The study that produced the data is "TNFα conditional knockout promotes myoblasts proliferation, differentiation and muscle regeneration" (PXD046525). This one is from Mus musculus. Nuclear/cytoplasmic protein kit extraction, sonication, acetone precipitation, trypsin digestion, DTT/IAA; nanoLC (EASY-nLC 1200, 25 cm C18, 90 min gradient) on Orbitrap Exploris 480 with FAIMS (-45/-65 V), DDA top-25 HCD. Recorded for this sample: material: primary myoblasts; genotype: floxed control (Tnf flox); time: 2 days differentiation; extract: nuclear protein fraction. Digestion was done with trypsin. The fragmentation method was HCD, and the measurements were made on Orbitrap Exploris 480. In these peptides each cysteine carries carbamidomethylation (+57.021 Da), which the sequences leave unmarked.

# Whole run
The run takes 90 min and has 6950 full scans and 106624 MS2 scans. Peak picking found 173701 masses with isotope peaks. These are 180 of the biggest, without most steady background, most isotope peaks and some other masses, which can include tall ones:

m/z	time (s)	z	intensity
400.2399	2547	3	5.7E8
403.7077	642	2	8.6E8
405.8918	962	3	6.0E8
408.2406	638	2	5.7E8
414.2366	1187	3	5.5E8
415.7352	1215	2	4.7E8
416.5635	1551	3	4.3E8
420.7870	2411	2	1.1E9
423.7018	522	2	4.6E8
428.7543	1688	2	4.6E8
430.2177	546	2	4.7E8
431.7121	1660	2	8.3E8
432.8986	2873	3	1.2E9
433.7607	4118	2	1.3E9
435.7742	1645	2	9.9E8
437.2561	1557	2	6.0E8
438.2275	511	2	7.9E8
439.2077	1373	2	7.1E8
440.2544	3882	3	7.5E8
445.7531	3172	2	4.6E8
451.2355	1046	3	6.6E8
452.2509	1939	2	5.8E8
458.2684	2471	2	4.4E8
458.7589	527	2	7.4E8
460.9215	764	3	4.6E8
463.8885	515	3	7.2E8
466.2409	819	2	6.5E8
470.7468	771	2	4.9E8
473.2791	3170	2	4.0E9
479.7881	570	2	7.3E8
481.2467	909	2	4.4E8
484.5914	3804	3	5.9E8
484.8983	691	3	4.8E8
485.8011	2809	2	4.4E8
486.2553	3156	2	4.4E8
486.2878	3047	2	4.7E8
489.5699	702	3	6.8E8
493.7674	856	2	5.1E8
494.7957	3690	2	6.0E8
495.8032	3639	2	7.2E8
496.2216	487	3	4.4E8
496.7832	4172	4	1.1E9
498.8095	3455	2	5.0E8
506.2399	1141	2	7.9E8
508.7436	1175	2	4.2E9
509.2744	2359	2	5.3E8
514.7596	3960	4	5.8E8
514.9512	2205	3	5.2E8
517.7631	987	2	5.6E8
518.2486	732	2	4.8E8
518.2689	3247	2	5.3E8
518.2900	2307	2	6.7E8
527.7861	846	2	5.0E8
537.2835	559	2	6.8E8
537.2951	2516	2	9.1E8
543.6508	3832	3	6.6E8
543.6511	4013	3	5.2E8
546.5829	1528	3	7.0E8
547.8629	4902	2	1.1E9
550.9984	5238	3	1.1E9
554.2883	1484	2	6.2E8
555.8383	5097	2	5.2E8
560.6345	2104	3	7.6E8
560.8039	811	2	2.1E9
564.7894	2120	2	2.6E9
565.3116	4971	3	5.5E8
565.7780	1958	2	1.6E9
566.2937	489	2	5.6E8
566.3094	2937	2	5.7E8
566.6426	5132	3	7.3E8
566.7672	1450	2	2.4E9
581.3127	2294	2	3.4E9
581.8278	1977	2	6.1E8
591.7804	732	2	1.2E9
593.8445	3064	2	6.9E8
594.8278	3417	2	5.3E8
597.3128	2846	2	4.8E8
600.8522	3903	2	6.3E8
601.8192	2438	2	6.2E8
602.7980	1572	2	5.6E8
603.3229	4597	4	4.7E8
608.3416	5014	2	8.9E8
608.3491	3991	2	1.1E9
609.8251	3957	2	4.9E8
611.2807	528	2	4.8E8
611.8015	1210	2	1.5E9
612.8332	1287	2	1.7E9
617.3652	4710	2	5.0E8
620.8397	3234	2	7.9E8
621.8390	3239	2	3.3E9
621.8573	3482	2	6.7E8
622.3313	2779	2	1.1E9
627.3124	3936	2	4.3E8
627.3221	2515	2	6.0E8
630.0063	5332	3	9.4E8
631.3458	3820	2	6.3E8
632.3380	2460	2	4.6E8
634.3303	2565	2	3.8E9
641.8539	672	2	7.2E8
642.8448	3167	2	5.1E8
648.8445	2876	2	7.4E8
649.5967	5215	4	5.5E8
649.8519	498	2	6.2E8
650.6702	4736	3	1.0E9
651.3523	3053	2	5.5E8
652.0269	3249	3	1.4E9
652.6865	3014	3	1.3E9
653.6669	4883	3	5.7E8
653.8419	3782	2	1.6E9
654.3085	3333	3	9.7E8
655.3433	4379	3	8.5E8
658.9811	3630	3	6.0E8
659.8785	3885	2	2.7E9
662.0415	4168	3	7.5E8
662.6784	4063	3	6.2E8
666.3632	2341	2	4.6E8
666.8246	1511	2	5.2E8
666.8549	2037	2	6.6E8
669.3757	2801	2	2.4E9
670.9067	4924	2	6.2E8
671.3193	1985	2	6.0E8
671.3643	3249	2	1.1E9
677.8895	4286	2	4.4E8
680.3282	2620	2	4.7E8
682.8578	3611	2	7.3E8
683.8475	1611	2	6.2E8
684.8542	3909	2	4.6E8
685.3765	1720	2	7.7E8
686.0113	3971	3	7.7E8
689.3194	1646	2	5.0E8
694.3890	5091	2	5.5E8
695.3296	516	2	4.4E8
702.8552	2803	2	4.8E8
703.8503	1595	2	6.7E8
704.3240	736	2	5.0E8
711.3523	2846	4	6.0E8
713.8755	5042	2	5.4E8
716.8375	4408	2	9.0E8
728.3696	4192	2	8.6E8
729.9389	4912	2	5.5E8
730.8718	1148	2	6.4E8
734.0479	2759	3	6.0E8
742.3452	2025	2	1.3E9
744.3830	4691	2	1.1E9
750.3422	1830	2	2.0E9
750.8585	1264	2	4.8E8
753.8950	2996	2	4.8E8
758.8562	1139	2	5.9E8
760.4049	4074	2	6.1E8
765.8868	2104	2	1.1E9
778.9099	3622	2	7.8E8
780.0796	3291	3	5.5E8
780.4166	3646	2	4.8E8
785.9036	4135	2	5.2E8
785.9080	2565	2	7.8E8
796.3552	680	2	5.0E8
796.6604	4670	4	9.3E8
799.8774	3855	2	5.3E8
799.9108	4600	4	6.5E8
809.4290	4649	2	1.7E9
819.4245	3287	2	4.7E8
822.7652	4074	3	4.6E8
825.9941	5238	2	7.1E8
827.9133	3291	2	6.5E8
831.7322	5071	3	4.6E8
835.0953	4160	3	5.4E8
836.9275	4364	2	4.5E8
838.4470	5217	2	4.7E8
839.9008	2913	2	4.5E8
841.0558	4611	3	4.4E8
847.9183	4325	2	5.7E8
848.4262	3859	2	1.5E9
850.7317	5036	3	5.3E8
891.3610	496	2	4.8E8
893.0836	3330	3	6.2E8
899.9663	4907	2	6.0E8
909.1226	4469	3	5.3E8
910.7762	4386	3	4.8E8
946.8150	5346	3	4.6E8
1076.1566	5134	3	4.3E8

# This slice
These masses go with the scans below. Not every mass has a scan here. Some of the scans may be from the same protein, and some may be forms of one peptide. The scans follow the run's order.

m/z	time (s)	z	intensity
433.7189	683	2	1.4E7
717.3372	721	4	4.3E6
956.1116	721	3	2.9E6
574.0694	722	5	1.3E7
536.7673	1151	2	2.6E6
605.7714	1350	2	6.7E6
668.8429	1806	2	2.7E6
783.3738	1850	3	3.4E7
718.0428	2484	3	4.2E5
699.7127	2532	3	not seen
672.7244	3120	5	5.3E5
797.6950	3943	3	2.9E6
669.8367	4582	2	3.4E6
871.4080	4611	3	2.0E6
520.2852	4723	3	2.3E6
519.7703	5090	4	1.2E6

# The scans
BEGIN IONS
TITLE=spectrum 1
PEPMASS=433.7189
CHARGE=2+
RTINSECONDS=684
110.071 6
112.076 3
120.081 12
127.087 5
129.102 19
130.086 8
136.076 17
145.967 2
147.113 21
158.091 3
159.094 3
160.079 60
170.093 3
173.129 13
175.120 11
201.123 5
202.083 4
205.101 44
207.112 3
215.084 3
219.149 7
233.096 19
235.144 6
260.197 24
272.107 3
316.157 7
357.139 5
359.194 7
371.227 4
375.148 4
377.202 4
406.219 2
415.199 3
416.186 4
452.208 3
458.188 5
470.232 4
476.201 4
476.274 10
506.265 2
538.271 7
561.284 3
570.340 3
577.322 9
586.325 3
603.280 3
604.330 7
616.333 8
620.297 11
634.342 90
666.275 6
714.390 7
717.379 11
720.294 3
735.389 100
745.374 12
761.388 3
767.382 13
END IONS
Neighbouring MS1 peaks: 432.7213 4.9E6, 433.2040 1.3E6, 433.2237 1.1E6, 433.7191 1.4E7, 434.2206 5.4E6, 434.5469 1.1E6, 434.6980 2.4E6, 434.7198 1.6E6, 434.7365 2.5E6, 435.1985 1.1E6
Peptide candidates: {"MTGTSELK": "99%"}
Peaks accounted for: 129.10 = y1-18, 130.09 = y1-17, 147.11 = y1, 205.10 = a2, 215.08 = b2-18, 233.10 = b2, 260.20 = y2, 272.11 = b3-18, 359.19 = y7-18^2, 371.23 = y3-18, 476.27 = y4, 577.32 = y5, 616.33 = y6-18, 634.34 = y6, 717.38 = y7-18, 735.39 = y7

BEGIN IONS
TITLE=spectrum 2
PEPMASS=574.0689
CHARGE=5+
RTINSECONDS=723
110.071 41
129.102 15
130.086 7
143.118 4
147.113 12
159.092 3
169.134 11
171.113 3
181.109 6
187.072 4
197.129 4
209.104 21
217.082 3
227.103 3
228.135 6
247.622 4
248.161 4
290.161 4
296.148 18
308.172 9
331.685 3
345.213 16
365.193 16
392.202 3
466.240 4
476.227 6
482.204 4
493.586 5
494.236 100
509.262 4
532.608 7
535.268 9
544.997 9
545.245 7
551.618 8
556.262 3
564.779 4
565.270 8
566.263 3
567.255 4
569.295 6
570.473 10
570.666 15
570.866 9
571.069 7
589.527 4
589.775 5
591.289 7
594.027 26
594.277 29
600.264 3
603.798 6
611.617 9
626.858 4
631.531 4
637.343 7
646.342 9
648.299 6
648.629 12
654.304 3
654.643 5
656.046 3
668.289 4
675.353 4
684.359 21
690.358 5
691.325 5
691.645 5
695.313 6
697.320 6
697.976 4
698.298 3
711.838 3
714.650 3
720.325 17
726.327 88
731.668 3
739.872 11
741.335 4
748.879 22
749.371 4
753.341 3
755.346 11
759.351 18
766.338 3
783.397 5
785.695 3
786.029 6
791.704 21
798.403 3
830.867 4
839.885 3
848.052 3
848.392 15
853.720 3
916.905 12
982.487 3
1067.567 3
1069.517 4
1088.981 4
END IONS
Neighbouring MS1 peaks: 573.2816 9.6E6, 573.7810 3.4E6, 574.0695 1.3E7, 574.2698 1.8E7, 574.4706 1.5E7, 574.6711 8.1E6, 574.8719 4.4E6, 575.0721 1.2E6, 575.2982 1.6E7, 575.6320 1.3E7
Peptide candidates: {"HAVGEPVSEQHWSSEHSAQHATEPTK": "99%"}
Peaks accounted for: 110.07 = immonium H, 129.10 = y1-18, 130.09 = y1-17, 143.12 = int(AV-28), 147.11 = y1, 159.09 = immonium W, 169.13 = int(PV-28), 171.11 = int(AV), 181.11 = a2, 187.07 = int(GE), 197.13 = int(PV), 209.10 = b2, 217.08 = int(SE), 227.10 = int(EP), 228.14 = int(AVG), 247.62 = b5^2, 248.16 = y2, 290.16 = b3-18, 296.15 = b6^2, 308.17 = b3, 345.21 = y3, 365.19 = b4, 392.20 = y7^2, 466.24 = a5, 476.23 = b5-18, 494.24 = b5, 535.27 = y10^2, 570.47 = p-18^5, 570.67 = p-17^5, 570.87 = p-17^5 iso1, 571.07 = p-17^5 iso2, 591.29 = b6, 603.80 = y11^2, 611.62 = y16^3, 646.34 = y6, 654.30 = y17^3, 654.64 = y17^3 iso1, 690.36 = b7, 695.31 = b19^3, 697.32 = y18^3, 711.84 = y13^2, 726.33 = y19^3, 755.35 = y14^2, 759.35 = y20^3, 783.40 = y7, 791.70 = y21^3, 830.87 = b15^2, 839.89 = y15-17^2, 848.39 = y15^2, 853.72 = y23^3, 982.49 = y9, 1069.52 = y10, 1088.98 = y19^2

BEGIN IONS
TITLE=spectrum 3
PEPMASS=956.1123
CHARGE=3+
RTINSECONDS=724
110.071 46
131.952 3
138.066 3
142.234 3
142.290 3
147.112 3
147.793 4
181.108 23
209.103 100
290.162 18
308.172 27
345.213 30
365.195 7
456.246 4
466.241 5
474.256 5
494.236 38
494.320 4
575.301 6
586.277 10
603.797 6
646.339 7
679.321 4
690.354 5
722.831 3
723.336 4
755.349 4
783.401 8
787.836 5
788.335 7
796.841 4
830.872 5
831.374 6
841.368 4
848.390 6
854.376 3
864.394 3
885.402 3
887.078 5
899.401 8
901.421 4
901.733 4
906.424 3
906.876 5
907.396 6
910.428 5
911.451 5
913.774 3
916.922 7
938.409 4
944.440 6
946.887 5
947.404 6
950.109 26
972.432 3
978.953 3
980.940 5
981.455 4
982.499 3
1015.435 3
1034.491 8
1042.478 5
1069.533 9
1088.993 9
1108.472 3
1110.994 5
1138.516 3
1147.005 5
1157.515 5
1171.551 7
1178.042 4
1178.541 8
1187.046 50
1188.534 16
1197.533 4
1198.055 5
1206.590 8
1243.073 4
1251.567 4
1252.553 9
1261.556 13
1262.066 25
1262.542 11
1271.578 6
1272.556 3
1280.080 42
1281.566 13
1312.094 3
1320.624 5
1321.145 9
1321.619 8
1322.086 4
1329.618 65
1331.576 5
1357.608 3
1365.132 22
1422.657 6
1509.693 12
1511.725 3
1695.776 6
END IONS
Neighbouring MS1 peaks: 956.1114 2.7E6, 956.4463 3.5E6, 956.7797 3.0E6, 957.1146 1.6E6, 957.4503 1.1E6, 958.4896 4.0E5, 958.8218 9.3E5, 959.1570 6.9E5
The same neutral mass as scan 2, in a different charge state and at about the same time. Recurring here: scan 2's y6, y7, y9, y10, y11^2, y14^2, y15^2 and y19^2.
Peptide candidates: {"HAVGEPVSEQHWSSEHSAQHATEPTK": "99%"}
Peaks accounted for: 110.07 = immonium H, 147.11 = y1, 181.11 = a2, 209.10 = b2, 290.16 = b3-18, 308.17 = b3, 345.21 = y3, 365.20 = b4, 456.25 = y4-18, 466.24 = a5, 474.26 = y4, 494.24 = b5, 575.30 = y5, 586.28 = b11^2, 603.80 = y11^2, 646.34 = y6, 679.32 = b12^2, 690.35 = b7, 722.83 = b13^2, 723.34 = b13^2 iso1, 755.35 = y14^2, 783.40 = y7, 830.87 = b15^2, 831.37 = b15^2 iso1, 848.39 = y15^2, 899.40 = b16^2, 906.42 = b9, 910.43 = y25^3, 911.45 = y8, 916.92 = y16^2, 950.11 = p-18^3, 972.43 = y17-17^2, 980.94 = y17^2, 982.50 = y9, 1034.49 = b10, 1042.48 = b19^2, 1069.53 = y10, 1088.99 = y19^2, 1110.99 = b20^2, 1138.52 = y20^2, 1171.55 = b11, 1178.04 = y21-18^2, 1178.54 = y21-17^2, 1187.05 = y21^2, 1188.53 = b22-17^2, 1206.59 = y11, 1243.07 = y22-17^2, 1251.57 = y22^2, 1252.55 = b23-18^2, 1261.56 = b23^2, 1262.07 = b23^2 iso1, 1271.58 = y23-17^2, 1280.08 = y23^2, 1320.62 = y24-18^2, 1329.62 = y24^2, 1365.13 = y25^2, 1422.66 = y13, 1509.69 = y14, 1695.78 = y15

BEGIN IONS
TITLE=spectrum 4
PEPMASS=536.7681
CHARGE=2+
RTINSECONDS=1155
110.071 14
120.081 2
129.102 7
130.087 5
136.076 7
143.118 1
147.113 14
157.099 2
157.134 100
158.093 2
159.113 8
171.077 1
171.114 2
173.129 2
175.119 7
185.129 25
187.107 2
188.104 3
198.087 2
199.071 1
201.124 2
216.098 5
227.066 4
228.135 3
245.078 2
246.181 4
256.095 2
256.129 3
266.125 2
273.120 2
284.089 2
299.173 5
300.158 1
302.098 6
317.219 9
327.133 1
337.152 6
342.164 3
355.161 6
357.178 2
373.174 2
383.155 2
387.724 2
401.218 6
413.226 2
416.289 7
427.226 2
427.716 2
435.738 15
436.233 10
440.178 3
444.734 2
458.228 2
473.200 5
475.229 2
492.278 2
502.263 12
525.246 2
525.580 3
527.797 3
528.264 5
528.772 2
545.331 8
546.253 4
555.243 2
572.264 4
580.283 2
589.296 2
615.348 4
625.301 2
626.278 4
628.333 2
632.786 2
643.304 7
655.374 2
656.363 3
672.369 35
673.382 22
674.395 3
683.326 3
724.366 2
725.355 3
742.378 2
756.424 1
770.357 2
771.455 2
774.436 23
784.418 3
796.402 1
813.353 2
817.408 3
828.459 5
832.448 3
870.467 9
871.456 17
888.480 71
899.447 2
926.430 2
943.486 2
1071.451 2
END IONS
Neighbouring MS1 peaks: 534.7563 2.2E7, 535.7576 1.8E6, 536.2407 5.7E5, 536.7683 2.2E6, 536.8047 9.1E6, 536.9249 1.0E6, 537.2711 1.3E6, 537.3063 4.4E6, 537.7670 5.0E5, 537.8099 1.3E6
Peptide candidates: {"EN(+0.98)GVGITPER": "99%"}
Peaks accounted for: 158.09 = y1-17, 175.12 = y1, 227.07 = b2-18, 245.08 = b2, 284.09 = b3-18, 299.17 = y5-18^2, 302.10 = b3, 383.16 = b4-18, 401.22 = y3, 440.18 = b5-18, 502.26 = y4, 615.35 = y5, 672.37 = y6, 828.46 = y8, 943.49 = y9

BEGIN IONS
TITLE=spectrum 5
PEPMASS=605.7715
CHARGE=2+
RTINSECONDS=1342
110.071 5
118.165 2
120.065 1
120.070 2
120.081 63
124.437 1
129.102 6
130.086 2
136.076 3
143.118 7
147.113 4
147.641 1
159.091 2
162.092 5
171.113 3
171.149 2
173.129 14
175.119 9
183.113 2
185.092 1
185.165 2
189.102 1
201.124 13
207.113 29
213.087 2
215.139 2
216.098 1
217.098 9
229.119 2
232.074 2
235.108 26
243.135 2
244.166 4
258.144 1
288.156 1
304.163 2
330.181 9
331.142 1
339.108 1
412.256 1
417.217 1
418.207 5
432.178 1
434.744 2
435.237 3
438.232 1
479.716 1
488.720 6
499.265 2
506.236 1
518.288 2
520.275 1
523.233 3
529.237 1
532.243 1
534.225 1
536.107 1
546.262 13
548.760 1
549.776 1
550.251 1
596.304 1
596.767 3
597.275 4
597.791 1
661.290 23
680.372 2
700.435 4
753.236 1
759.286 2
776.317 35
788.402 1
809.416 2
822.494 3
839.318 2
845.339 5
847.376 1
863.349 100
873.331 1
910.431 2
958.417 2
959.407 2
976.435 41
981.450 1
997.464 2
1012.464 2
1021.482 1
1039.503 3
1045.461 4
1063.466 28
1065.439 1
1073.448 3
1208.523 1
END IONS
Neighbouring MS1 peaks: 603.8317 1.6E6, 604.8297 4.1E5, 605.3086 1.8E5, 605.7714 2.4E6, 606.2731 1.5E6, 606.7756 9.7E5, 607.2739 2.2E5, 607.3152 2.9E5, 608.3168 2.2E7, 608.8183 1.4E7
Peptide candidates: {"FSLSDDQNER": "99%"}
Peaks accounted for: 120.08 = immonium F, 173.13 = int(SL-28), 175.12 = y1, 183.11 = int(SL-18), 201.12 = int(SL), 207.11 = a2, 217.10 = b2-18, 235.11 = b2, 288.16 = int(SLS), 304.16 = y2, 330.18 = b3-18, 417.22 = b4-18, 418.21 = y3, 432.18 = y7^2, 479.72 = y8-18^2, 488.72 = y8^2, 523.23 = y9-18^2, 529.24 = y4-17, 546.26 = y4, 550.25 = b5, 596.77 = p-18^2, 597.28 = p-18^2 iso1, 661.29 = y5, 759.29 = y6-17, 776.32 = y6, 845.34 = y7-18, 863.35 = y7, 958.42 = y8-18, 959.41 = y8-17, 976.44 = y8, 1045.46 = y9-18, 1063.47 = y9

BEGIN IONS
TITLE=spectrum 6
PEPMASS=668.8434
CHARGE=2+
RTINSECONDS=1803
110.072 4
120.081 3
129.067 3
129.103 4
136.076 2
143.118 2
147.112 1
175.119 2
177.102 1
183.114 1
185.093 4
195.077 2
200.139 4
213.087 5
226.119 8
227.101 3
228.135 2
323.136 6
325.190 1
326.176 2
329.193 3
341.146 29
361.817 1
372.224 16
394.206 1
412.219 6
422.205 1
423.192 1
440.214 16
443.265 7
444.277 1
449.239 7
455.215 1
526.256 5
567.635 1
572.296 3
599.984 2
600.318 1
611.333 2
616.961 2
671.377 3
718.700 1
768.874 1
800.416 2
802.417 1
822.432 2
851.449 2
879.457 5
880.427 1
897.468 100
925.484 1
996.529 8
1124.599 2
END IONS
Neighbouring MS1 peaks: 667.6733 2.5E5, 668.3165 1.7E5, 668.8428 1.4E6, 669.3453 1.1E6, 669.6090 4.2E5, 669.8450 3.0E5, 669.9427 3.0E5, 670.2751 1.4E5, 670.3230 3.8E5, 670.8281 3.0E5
Peptide candidates: {"DPQVPEVEAPQK": "99%"}
Peaks accounted for: 129.10 = y1-18, 147.11 = y1, 185.09 = a2, 195.08 = b2-18, 200.14 = int(QV-28), 213.09 = b2, 226.12 = int(PQ), 227.10 = int(PE), 228.14 = int(QV), 323.14 = b3-18, 325.19 = int(PQV), 341.15 = b3, 372.22 = y3, 412.22 = a4, 422.21 = b4-18, 423.19 = b4-17, 440.21 = b4, 443.27 = y4, 449.24 = y8^2, 455.22 = int(PEVE), 526.26 = int(PEVEA), 572.30 = y5, 611.33 = y11^2, 671.38 = y6, 800.42 = y7, 879.46 = y8-18, 880.43 = y8-17, 897.47 = y8, 996.53 = y9, 1124.60 = y10

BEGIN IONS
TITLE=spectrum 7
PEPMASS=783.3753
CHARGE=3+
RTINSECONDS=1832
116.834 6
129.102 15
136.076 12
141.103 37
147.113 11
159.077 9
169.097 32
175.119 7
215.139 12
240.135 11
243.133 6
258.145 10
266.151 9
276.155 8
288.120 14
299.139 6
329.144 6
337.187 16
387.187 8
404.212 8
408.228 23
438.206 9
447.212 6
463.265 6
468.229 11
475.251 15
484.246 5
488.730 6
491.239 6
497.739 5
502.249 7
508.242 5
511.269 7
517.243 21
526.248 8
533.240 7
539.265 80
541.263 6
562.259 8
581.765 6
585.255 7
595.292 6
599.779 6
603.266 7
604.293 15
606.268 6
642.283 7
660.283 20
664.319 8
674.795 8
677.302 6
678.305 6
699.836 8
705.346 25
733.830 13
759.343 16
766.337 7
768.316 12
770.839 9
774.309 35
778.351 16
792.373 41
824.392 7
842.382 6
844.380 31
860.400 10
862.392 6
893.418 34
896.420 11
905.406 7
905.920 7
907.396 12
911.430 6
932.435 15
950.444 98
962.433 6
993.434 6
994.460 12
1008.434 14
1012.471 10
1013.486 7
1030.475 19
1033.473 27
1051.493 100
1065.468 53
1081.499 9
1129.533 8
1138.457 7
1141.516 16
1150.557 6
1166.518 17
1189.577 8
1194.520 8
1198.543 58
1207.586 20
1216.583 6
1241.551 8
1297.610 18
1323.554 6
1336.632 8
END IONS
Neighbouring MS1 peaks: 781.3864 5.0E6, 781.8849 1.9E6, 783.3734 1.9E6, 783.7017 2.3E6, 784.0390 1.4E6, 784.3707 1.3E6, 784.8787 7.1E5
Peptide candidates: {"APPAAMPSTSTEGVTGTSTEAQEK": "90%"}
Peaks accounted for: 129.10 = y1-18, 141.10 = a2, 147.11 = y1, 159.08 = int(TG), 169.10 = b2, 240.14 = int(PAA), 258.15 = y2-18, 266.15 = b3, 276.16 = y2, 288.12 = int(TEG), 329.14 = int(EAQ), 337.19 = b4, 387.19 = y3-17, 404.21 = y3, 408.23 = b5, 438.21 = y8-18^2, 447.21 = y8^2, 468.23 = int(PPAAM), 475.25 = y4, 511.27 = a6, 517.24 = y10-18^2, 526.25 = y10^2, 539.27 = b6, 595.29 = y12-18^2, 603.27 = int(PSTSTE), 604.29 = y5, 705.35 = y6, 792.37 = y7, 824.39 = b9, 893.42 = y8, 896.42 = y18-18^2, 911.43 = b10, 932.44 = y9-18, 950.44 = y9, 962.43 = y19-17^2, 994.46 = b11-18, 1012.47 = b11, 1033.47 = y10-18, 1051.49 = y10, 1081.50 = y22-18^2, 1141.52 = b12, 1150.56 = y11, 1189.58 = y12-18, 1198.54 = b13, 1207.59 = y12, 1297.61 = b14, 1336.63 = y13

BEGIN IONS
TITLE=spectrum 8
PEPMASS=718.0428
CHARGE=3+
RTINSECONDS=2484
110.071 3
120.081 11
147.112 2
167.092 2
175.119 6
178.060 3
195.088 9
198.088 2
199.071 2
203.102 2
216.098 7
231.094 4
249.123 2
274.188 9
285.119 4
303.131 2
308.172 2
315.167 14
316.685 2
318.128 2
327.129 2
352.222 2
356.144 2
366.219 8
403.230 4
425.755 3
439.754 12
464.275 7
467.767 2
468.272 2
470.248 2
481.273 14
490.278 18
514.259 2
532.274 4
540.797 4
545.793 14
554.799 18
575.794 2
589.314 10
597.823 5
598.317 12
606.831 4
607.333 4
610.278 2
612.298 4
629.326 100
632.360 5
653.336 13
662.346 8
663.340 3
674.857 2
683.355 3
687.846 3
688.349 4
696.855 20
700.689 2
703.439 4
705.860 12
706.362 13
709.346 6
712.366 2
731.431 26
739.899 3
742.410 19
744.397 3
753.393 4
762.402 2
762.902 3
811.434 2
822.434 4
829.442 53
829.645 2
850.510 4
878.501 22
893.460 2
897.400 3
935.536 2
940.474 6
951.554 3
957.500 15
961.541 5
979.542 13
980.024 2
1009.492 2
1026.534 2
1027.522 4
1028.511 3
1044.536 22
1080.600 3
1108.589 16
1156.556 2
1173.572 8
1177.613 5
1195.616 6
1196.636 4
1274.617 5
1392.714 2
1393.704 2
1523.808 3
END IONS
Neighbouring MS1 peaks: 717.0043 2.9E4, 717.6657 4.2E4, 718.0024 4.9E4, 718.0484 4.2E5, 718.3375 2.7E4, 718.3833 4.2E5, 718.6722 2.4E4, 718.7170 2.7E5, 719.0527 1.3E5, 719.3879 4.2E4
Peptide candidates: {"GHLRPAVFTESQSLPEEVR": "99%"}
Peaks accounted for: 110.07 = immonium H, 120.08 = immonium F, 167.09 = a2, 175.12 = y1, 195.09 = b2, 198.09 = int(SQ-18), 216.10 = int(SQ), 249.12 = int(FT), 274.19 = y2, 285.12 = int(SQS-18), 303.13 = int(SQS), 308.17 = b3, 315.17 = y5^2, 316.69 = b6^2, 318.13 = int(TES), 356.14 = int(PEE), 366.22 = b7^2, 403.23 = y3, 439.75 = b8^2, 464.28 = b4, 470.25 = y8-18^2, 481.27 = b9-18^2, 490.28 = b9^2, 514.26 = y4-18, 532.27 = y4, 545.79 = b10-18^2, 554.80 = b10^2, 589.31 = b11-18^2, 598.32 = b11^2, 612.30 = y5-17, 629.33 = y5, 632.36 = b6, 653.34 = b12-18^2, 662.35 = b12^2, 696.86 = b13-18^2, 703.44 = a7, 705.86 = b13^2, 706.36 = b13^2 iso1, 712.37 = p-17^3, 731.43 = b7, 742.41 = y6, 753.39 = b14-18^2, 762.40 = b14^2, 762.90 = b14^2 iso1, 811.43 = y7-18, 829.44 = y7, 850.51 = a8, 878.50 = b8, 940.47 = y8-17, 951.55 = a9, 957.50 = y8, 961.54 = b9-18, 979.54 = b9, 1044.54 = y9, 1080.60 = a10, 1108.59 = b10, 1156.56 = y10-17, 1173.57 = y10, 1177.61 = b11-18, 1195.62 = b11, 1274.62 = y11, 1392.71 = b13-18, 1523.81 = b14

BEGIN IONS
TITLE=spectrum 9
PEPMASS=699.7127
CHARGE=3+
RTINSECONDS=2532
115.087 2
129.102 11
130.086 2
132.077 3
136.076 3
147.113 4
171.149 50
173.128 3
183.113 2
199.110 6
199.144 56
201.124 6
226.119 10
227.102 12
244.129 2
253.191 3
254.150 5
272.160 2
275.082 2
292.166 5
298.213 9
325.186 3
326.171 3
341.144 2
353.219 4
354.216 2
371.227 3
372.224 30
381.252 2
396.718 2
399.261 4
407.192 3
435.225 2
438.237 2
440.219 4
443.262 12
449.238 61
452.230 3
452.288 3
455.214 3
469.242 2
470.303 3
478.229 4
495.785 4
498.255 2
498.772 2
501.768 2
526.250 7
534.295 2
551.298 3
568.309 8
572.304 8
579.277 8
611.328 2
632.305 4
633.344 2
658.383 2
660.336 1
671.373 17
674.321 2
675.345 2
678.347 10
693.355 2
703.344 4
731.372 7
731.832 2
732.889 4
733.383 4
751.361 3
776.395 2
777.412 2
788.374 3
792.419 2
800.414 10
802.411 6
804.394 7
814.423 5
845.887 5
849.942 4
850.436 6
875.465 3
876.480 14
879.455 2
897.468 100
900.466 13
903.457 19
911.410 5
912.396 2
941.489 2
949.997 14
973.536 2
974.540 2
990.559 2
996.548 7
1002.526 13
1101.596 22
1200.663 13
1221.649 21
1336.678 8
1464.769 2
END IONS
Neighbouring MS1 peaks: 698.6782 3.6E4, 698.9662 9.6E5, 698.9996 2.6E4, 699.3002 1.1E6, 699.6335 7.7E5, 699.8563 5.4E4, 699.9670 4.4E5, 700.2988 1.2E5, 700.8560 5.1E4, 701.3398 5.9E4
Compared with scan 6, this peptide measures about 760.44 Da heavier. Recurring here: scan 6's y3, y4, y5, y6, y7, y8, y8^2 and y11^2. Moved by the same mass: that scan's b2 to 973.54 (b9 here), b3 to 1101.60 (b10 here), b4 to 1200.66 (b11 here).
Peptide candidates: {"VVVTAYKDPQVPEVEAPQK": "99%"}
Peaks accounted for: 129.10 = y1-18, 130.09 = y1-17, 136.08 = immonium Y, 147.11 = y1, 171.15 = a2, 173.13 = int(VT-28), 183.11 = int(VT-18), 199.14 = b2, 201.12 = int(VT), 226.12 = int(PQ), 227.10 = int(PE), 244.13 = int(KD), 254.15 = int(VTA-18), 272.16 = int(VTA), 292.17 = int(YK), 298.21 = b3, 325.19 = int(PQV), 326.17 = int(VPE), 341.14 = int(DPQ), 354.22 = y3-18, 371.23 = int(VVTA), 372.22 = y3, 381.25 = b4-18, 399.26 = b4, 407.19 = int(YKD), 435.23 = int(VTAY), 443.26 = y4, 449.24 = y8^2, 452.29 = b5-18, 455.21 = int(PEVE), 469.24 = int(KDPQ), 478.23 = int(AYKD), 498.77 = y9^2, 526.25 = int(PEVEA), 551.30 = b10^2, 572.30 = y5, 611.33 = y11^2, 671.37 = y6, 732.89 = y13^2, 800.41 = y7, 814.42 = y14^2, 849.94 = y15^2, 850.44 = y15^2 iso1, 876.48 = b8, 879.46 = y8-18, 897.47 = y8, 900.47 = y16^2, 941.49 = y17-17^2, 950.00 = y17^2, 973.54 = b9, 974.54 = b9 iso1, 1101.60 = b10, 1200.66 = b11, 1221.65 = y11, 1336.68 = y12, 1464.77 = y13

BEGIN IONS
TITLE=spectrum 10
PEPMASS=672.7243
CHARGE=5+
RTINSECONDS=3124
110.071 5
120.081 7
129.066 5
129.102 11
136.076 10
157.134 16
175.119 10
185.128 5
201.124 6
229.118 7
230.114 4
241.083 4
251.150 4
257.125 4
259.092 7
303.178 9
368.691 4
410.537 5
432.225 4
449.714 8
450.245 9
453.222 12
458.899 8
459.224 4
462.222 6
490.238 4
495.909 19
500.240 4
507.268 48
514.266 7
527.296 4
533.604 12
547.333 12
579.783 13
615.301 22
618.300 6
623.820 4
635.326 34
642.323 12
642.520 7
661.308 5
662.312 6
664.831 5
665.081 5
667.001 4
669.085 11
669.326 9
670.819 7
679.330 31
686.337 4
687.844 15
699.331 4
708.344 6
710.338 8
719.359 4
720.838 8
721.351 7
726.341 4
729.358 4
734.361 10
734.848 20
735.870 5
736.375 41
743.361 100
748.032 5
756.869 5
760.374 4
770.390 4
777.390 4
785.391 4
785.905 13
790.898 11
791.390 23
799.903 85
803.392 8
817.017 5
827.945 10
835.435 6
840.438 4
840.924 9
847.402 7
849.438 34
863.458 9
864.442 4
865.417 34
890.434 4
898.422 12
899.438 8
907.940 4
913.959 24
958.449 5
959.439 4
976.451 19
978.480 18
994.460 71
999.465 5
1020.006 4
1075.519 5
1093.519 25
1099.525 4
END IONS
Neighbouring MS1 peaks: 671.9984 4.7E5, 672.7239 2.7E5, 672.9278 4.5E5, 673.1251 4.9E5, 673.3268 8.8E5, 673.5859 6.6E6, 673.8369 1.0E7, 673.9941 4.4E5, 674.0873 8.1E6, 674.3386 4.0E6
Peptide candidates: not identified
A peptide near this m/z would explain some peaks: RLQEDKEQMAQQLVEETQGFQR, 4+, precursor 673.59. Ions: 175.12 = y1, 303.18 = y2, 450.25 = y3, 507.27 = y4, 527.30 = b4, 635.33 = y5, 642.32 = b5, 736.38 = y6, 865.42 = y7, 994.46 = y8

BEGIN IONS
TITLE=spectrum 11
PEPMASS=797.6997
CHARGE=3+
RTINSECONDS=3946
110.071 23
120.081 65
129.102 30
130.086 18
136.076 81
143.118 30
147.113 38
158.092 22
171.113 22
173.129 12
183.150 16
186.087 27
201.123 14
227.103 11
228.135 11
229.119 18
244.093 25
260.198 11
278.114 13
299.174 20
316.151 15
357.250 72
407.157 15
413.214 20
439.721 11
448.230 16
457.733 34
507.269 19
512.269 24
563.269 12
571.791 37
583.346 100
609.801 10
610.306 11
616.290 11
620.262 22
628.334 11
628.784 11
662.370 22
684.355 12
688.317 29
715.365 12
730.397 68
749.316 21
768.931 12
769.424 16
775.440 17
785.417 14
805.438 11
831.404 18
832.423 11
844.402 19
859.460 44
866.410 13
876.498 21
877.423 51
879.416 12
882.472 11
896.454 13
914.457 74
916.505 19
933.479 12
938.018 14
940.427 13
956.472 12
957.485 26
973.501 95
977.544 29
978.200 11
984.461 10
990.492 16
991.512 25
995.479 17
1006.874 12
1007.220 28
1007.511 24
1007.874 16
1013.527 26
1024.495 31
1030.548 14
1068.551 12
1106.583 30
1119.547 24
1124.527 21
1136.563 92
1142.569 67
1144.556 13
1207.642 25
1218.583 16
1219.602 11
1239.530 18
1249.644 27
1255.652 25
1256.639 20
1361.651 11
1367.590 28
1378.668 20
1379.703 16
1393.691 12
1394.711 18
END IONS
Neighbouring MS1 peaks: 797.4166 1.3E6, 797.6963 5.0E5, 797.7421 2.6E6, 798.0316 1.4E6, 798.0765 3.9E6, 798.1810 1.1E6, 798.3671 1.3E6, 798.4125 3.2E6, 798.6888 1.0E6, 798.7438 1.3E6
Peptide candidates: {"LNFHPEQEEDQFFSMVHEK": "90%"}
Peaks accounted for: 110.07 = immonium H, 120.08 = immonium F, 129.10 = y1-18, 130.09 = y1-17, 147.11 = y1, 228.14 = b2, 413.21 = y3, 512.27 = b4, 620.26 = b10^2, 749.32 = b12-17^2, 866.41 = b7, 877.42 = y7, 940.43 = y15^2, 1024.50 = y8, 1239.53 = b10, 1367.59 = b11
Probably co-isolated: NALKQETEVELYNEFPEPIK, 3+, precursor 797.74. Ions: 186.09 = b2, 260.20 = y2, 299.17 = b3, 357.25 = y3, 583.35 = y5, 785.42 = b7, 859.46 = y7, 914.46 = b8, 973.50 = y8, 1013.53 = b9, 1136.56 = y9, 1142.57 = b10, 1249.64 = y10, 1255.65 = b11

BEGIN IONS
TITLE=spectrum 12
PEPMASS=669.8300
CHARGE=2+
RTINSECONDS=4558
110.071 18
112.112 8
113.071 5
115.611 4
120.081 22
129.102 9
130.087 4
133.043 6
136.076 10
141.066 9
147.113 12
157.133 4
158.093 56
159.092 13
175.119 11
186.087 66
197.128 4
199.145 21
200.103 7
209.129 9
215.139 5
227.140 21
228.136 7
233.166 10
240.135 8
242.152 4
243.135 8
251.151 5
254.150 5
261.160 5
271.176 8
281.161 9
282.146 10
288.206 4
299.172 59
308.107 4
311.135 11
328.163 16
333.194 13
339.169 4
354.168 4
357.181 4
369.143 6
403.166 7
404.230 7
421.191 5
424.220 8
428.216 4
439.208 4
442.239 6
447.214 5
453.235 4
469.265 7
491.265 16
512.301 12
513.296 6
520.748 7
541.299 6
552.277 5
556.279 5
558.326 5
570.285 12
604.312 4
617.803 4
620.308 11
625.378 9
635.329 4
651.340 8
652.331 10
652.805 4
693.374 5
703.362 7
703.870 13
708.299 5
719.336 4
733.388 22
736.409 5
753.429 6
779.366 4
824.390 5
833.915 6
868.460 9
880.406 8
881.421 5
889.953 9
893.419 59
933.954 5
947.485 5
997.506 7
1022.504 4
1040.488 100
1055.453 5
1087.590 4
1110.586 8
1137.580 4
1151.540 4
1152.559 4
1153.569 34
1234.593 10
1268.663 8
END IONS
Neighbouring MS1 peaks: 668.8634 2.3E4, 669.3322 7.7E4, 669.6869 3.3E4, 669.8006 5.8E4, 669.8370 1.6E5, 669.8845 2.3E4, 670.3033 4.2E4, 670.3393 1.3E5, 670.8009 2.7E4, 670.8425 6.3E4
Peptide candidates: {"NALFCLDTAWK": "99%"}
Peaks accounted for: 120.08 = immonium F, 129.10 = y1-18, 130.09 = y1-17, 133.04 = immonium C(cam), 147.11 = y1, 158.09 = a2, 159.09 = immonium W, 186.09 = b2, 233.17 = int(LF-28), 261.16 = int(LF), 271.18 = a3, 281.16 = b3-18, 282.15 = b3-17, 299.17 = b3, 308.11 = int(FC), 333.19 = y2, 404.23 = y3, 421.19 = int(LFC), 447.21 = y7^2, 520.75 = y8^2, 620.31 = y5, 733.39 = y6, 893.42 = y7, 1040.49 = y8, 1153.57 = y9

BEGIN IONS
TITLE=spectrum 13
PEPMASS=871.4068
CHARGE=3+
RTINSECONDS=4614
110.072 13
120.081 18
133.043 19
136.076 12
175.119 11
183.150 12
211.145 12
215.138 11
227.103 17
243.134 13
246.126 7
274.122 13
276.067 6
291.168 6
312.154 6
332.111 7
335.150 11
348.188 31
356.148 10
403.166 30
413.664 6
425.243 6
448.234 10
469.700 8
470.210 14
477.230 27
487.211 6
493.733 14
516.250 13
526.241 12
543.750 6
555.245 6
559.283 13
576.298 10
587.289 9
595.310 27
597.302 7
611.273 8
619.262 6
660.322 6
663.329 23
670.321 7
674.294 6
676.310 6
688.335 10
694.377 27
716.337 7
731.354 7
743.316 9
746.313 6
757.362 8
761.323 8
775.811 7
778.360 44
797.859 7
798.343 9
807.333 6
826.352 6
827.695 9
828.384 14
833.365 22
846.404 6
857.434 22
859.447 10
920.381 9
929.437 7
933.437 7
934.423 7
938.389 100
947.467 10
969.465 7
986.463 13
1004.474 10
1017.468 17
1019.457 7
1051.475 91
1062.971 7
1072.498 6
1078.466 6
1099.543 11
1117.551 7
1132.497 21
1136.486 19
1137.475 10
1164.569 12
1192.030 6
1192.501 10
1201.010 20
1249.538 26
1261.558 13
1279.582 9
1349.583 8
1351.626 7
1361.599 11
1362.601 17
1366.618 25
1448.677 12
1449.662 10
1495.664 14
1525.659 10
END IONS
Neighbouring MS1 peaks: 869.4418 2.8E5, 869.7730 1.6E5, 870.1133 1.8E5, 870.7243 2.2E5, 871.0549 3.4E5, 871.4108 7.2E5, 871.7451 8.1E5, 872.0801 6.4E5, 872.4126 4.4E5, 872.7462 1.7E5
Peptide candidates: {"LECIATSATGLESDILCDSVEGGSK": "99%"}
Peaks accounted for: 133.04 = immonium C(cam), 215.14 = a2, 243.13 = b2, 246.13 = int(CI-28), 274.12 = int(CI), 276.07 = int(CD), 291.17 = y3, 332.11 = int(ESD), 348.19 = y4, 403.17 = b3, 469.70 = y9^2, 477.23 = y5, 516.25 = b4, 526.24 = y10^2, 576.30 = y6, 587.29 = b5, 663.33 = y7, 670.32 = b6-18, 688.34 = b6, 757.36 = b7-18, 761.32 = y8-17, 778.36 = y8, 828.38 = b8-18, 846.40 = b8, 920.38 = y9-18, 929.44 = b9-18, 938.39 = y9, 986.46 = b10-18, 1004.47 = b10, 1051.48 = y10, 1099.54 = b11-18, 1117.55 = b11, 1164.57 = y11, 1279.58 = y12, 1349.58 = y13-17, 1366.62 = y13, 1448.68 = b14, 1495.66 = y14
Probably co-isolated: LPEEEFGHFYTQDCYVFLCR, 3+, precursor 870.72. Ions: 175.12 = y1, 211.15 = b2, 335.15 = y2, 448.23 = y3, 694.38 = y5, 857.43 = y6, 1017.47 = y7, 1132.50 = y8, 1361.60 = y10

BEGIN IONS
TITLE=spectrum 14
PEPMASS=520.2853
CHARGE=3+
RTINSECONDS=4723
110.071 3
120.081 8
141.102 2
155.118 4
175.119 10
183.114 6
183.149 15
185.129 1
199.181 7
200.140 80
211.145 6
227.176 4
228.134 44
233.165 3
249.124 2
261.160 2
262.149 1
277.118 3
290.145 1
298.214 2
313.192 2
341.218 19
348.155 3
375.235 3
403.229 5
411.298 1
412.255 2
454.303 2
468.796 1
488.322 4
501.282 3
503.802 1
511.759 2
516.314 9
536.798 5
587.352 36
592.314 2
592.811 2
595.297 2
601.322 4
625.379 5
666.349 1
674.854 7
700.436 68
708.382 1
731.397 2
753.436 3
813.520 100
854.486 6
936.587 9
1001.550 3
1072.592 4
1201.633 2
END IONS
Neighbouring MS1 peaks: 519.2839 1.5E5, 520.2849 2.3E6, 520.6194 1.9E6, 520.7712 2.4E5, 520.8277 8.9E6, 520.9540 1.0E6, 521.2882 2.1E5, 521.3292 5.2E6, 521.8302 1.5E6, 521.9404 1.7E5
Peptide candidates: {"PLFEAFTQHLLSR": "99%"}
Peaks accounted for: 110.07 = immonium H, 120.08 = immonium F, 175.12 = y1, 183.15 = a2, 211.15 = b2, 262.15 = y2, 313.19 = y5^2, 375.24 = y3, 488.32 = y4, 501.28 = y8^2, 536.80 = y9^2, 592.31 = y10-18^2, 592.81 = b10^2, 601.32 = y10^2, 625.38 = y5, 674.85 = y11^2, 731.40 = y12^2, 753.44 = y6, 854.49 = y7, 1001.55 = y8, 1072.59 = y9, 1201.63 = y10

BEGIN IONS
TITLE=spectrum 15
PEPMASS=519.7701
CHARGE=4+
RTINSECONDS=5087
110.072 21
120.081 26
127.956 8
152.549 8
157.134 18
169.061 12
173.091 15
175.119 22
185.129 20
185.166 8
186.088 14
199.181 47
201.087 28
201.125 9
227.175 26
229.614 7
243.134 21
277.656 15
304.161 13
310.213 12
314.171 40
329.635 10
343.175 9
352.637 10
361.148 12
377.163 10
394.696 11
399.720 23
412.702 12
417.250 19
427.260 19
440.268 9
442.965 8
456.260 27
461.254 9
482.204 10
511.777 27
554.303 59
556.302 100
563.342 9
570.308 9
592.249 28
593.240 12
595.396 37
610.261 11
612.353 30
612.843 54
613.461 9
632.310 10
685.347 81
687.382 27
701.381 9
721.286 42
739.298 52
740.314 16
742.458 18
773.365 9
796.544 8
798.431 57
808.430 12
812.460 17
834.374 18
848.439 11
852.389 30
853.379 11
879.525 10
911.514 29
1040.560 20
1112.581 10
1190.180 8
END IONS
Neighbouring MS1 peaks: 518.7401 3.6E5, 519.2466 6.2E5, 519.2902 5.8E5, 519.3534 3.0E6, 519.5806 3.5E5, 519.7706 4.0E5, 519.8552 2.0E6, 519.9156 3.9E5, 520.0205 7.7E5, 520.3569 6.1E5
Peptide candidates: {"EQHSQELLAELLMHLER": "99%"}
Peaks accounted for: 110.07 = immonium H, 157.13 = int(LA-28), 173.09 = int(AE-28), 175.12 = y1, 185.13 = int(LA), 199.18 = int(LL-28), 201.09 = int(AE), 227.18 = int(LL), 243.13 = int(EL), 277.66 = y4^2, 304.16 = y2, 314.17 = int(LAE), 343.18 = y5^2, 361.15 = b6-18^2, 377.16 = b3-18, 399.72 = y6^2, 417.25 = y3, 456.26 = y7^2, 482.20 = b4, 511.78 = y8-18^2, 554.30 = y4, 556.30 = y9^2, 592.25 = b5-18, 593.24 = b5-17, 610.26 = b5, 612.84 = y10^2, 685.35 = y5, 721.29 = b6-18, 739.30 = b6, 798.43 = y6, 834.37 = b7-18, 852.39 = b7, 911.51 = y7, 1040.56 = y8

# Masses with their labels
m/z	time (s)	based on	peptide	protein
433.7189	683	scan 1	MTGTSELK	Map4
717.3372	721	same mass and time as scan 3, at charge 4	HAVGEPVSEQHWSSEHSAQHATEPTK	Map4
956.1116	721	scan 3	HAVGEPVSEQHWSSEHSAQHATEPTK	Map4
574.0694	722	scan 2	HAVGEPVSEQHWSSEHSAQHATEPTK	Map4
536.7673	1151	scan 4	EN(+0.98)GVGITPER	Map4
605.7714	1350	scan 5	FSLSDDQNER	Map4
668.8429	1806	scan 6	DPQVPEVEAPQK	Map4
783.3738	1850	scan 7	APPAAMPSTSTEGVTGTSTEAQEK	Map4
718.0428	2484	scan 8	GHLRPAVFTESQSLPEEVR	Map4
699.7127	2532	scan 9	VVVTAYKDPQVPEVEAPQK	Map4
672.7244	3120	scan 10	no label	-
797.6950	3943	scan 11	LNFHPEQEEDQFFSMVHEK	Tbrg4
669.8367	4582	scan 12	NALFCLDTAWK	A2m
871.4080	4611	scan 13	LECIATSATGLESDILCDSVEGGSK	Map4
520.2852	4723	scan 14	PLFEAFTQHLLSR	Tbrg4
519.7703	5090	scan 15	EQHSQELLAELLMHLER	Tbrg4

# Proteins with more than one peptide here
- Scans 1, 2, 3, 4, 5, 6, 7, 8, 9 and 13: 9 peptides of Microtubule-associated protein (Map4, A0A0G2JFH2). These scans cover residues 811-834, 854-908, 950-959 and 997-1048 of its 1441 residues.
- Scans 11, 14 and 15: 3 peptides of FAST kinase domain-containing protein 4 (Tbrg4, Q91YM4). These scans cover residues 195-211, 346-358 and 377-395 of its 630 residues.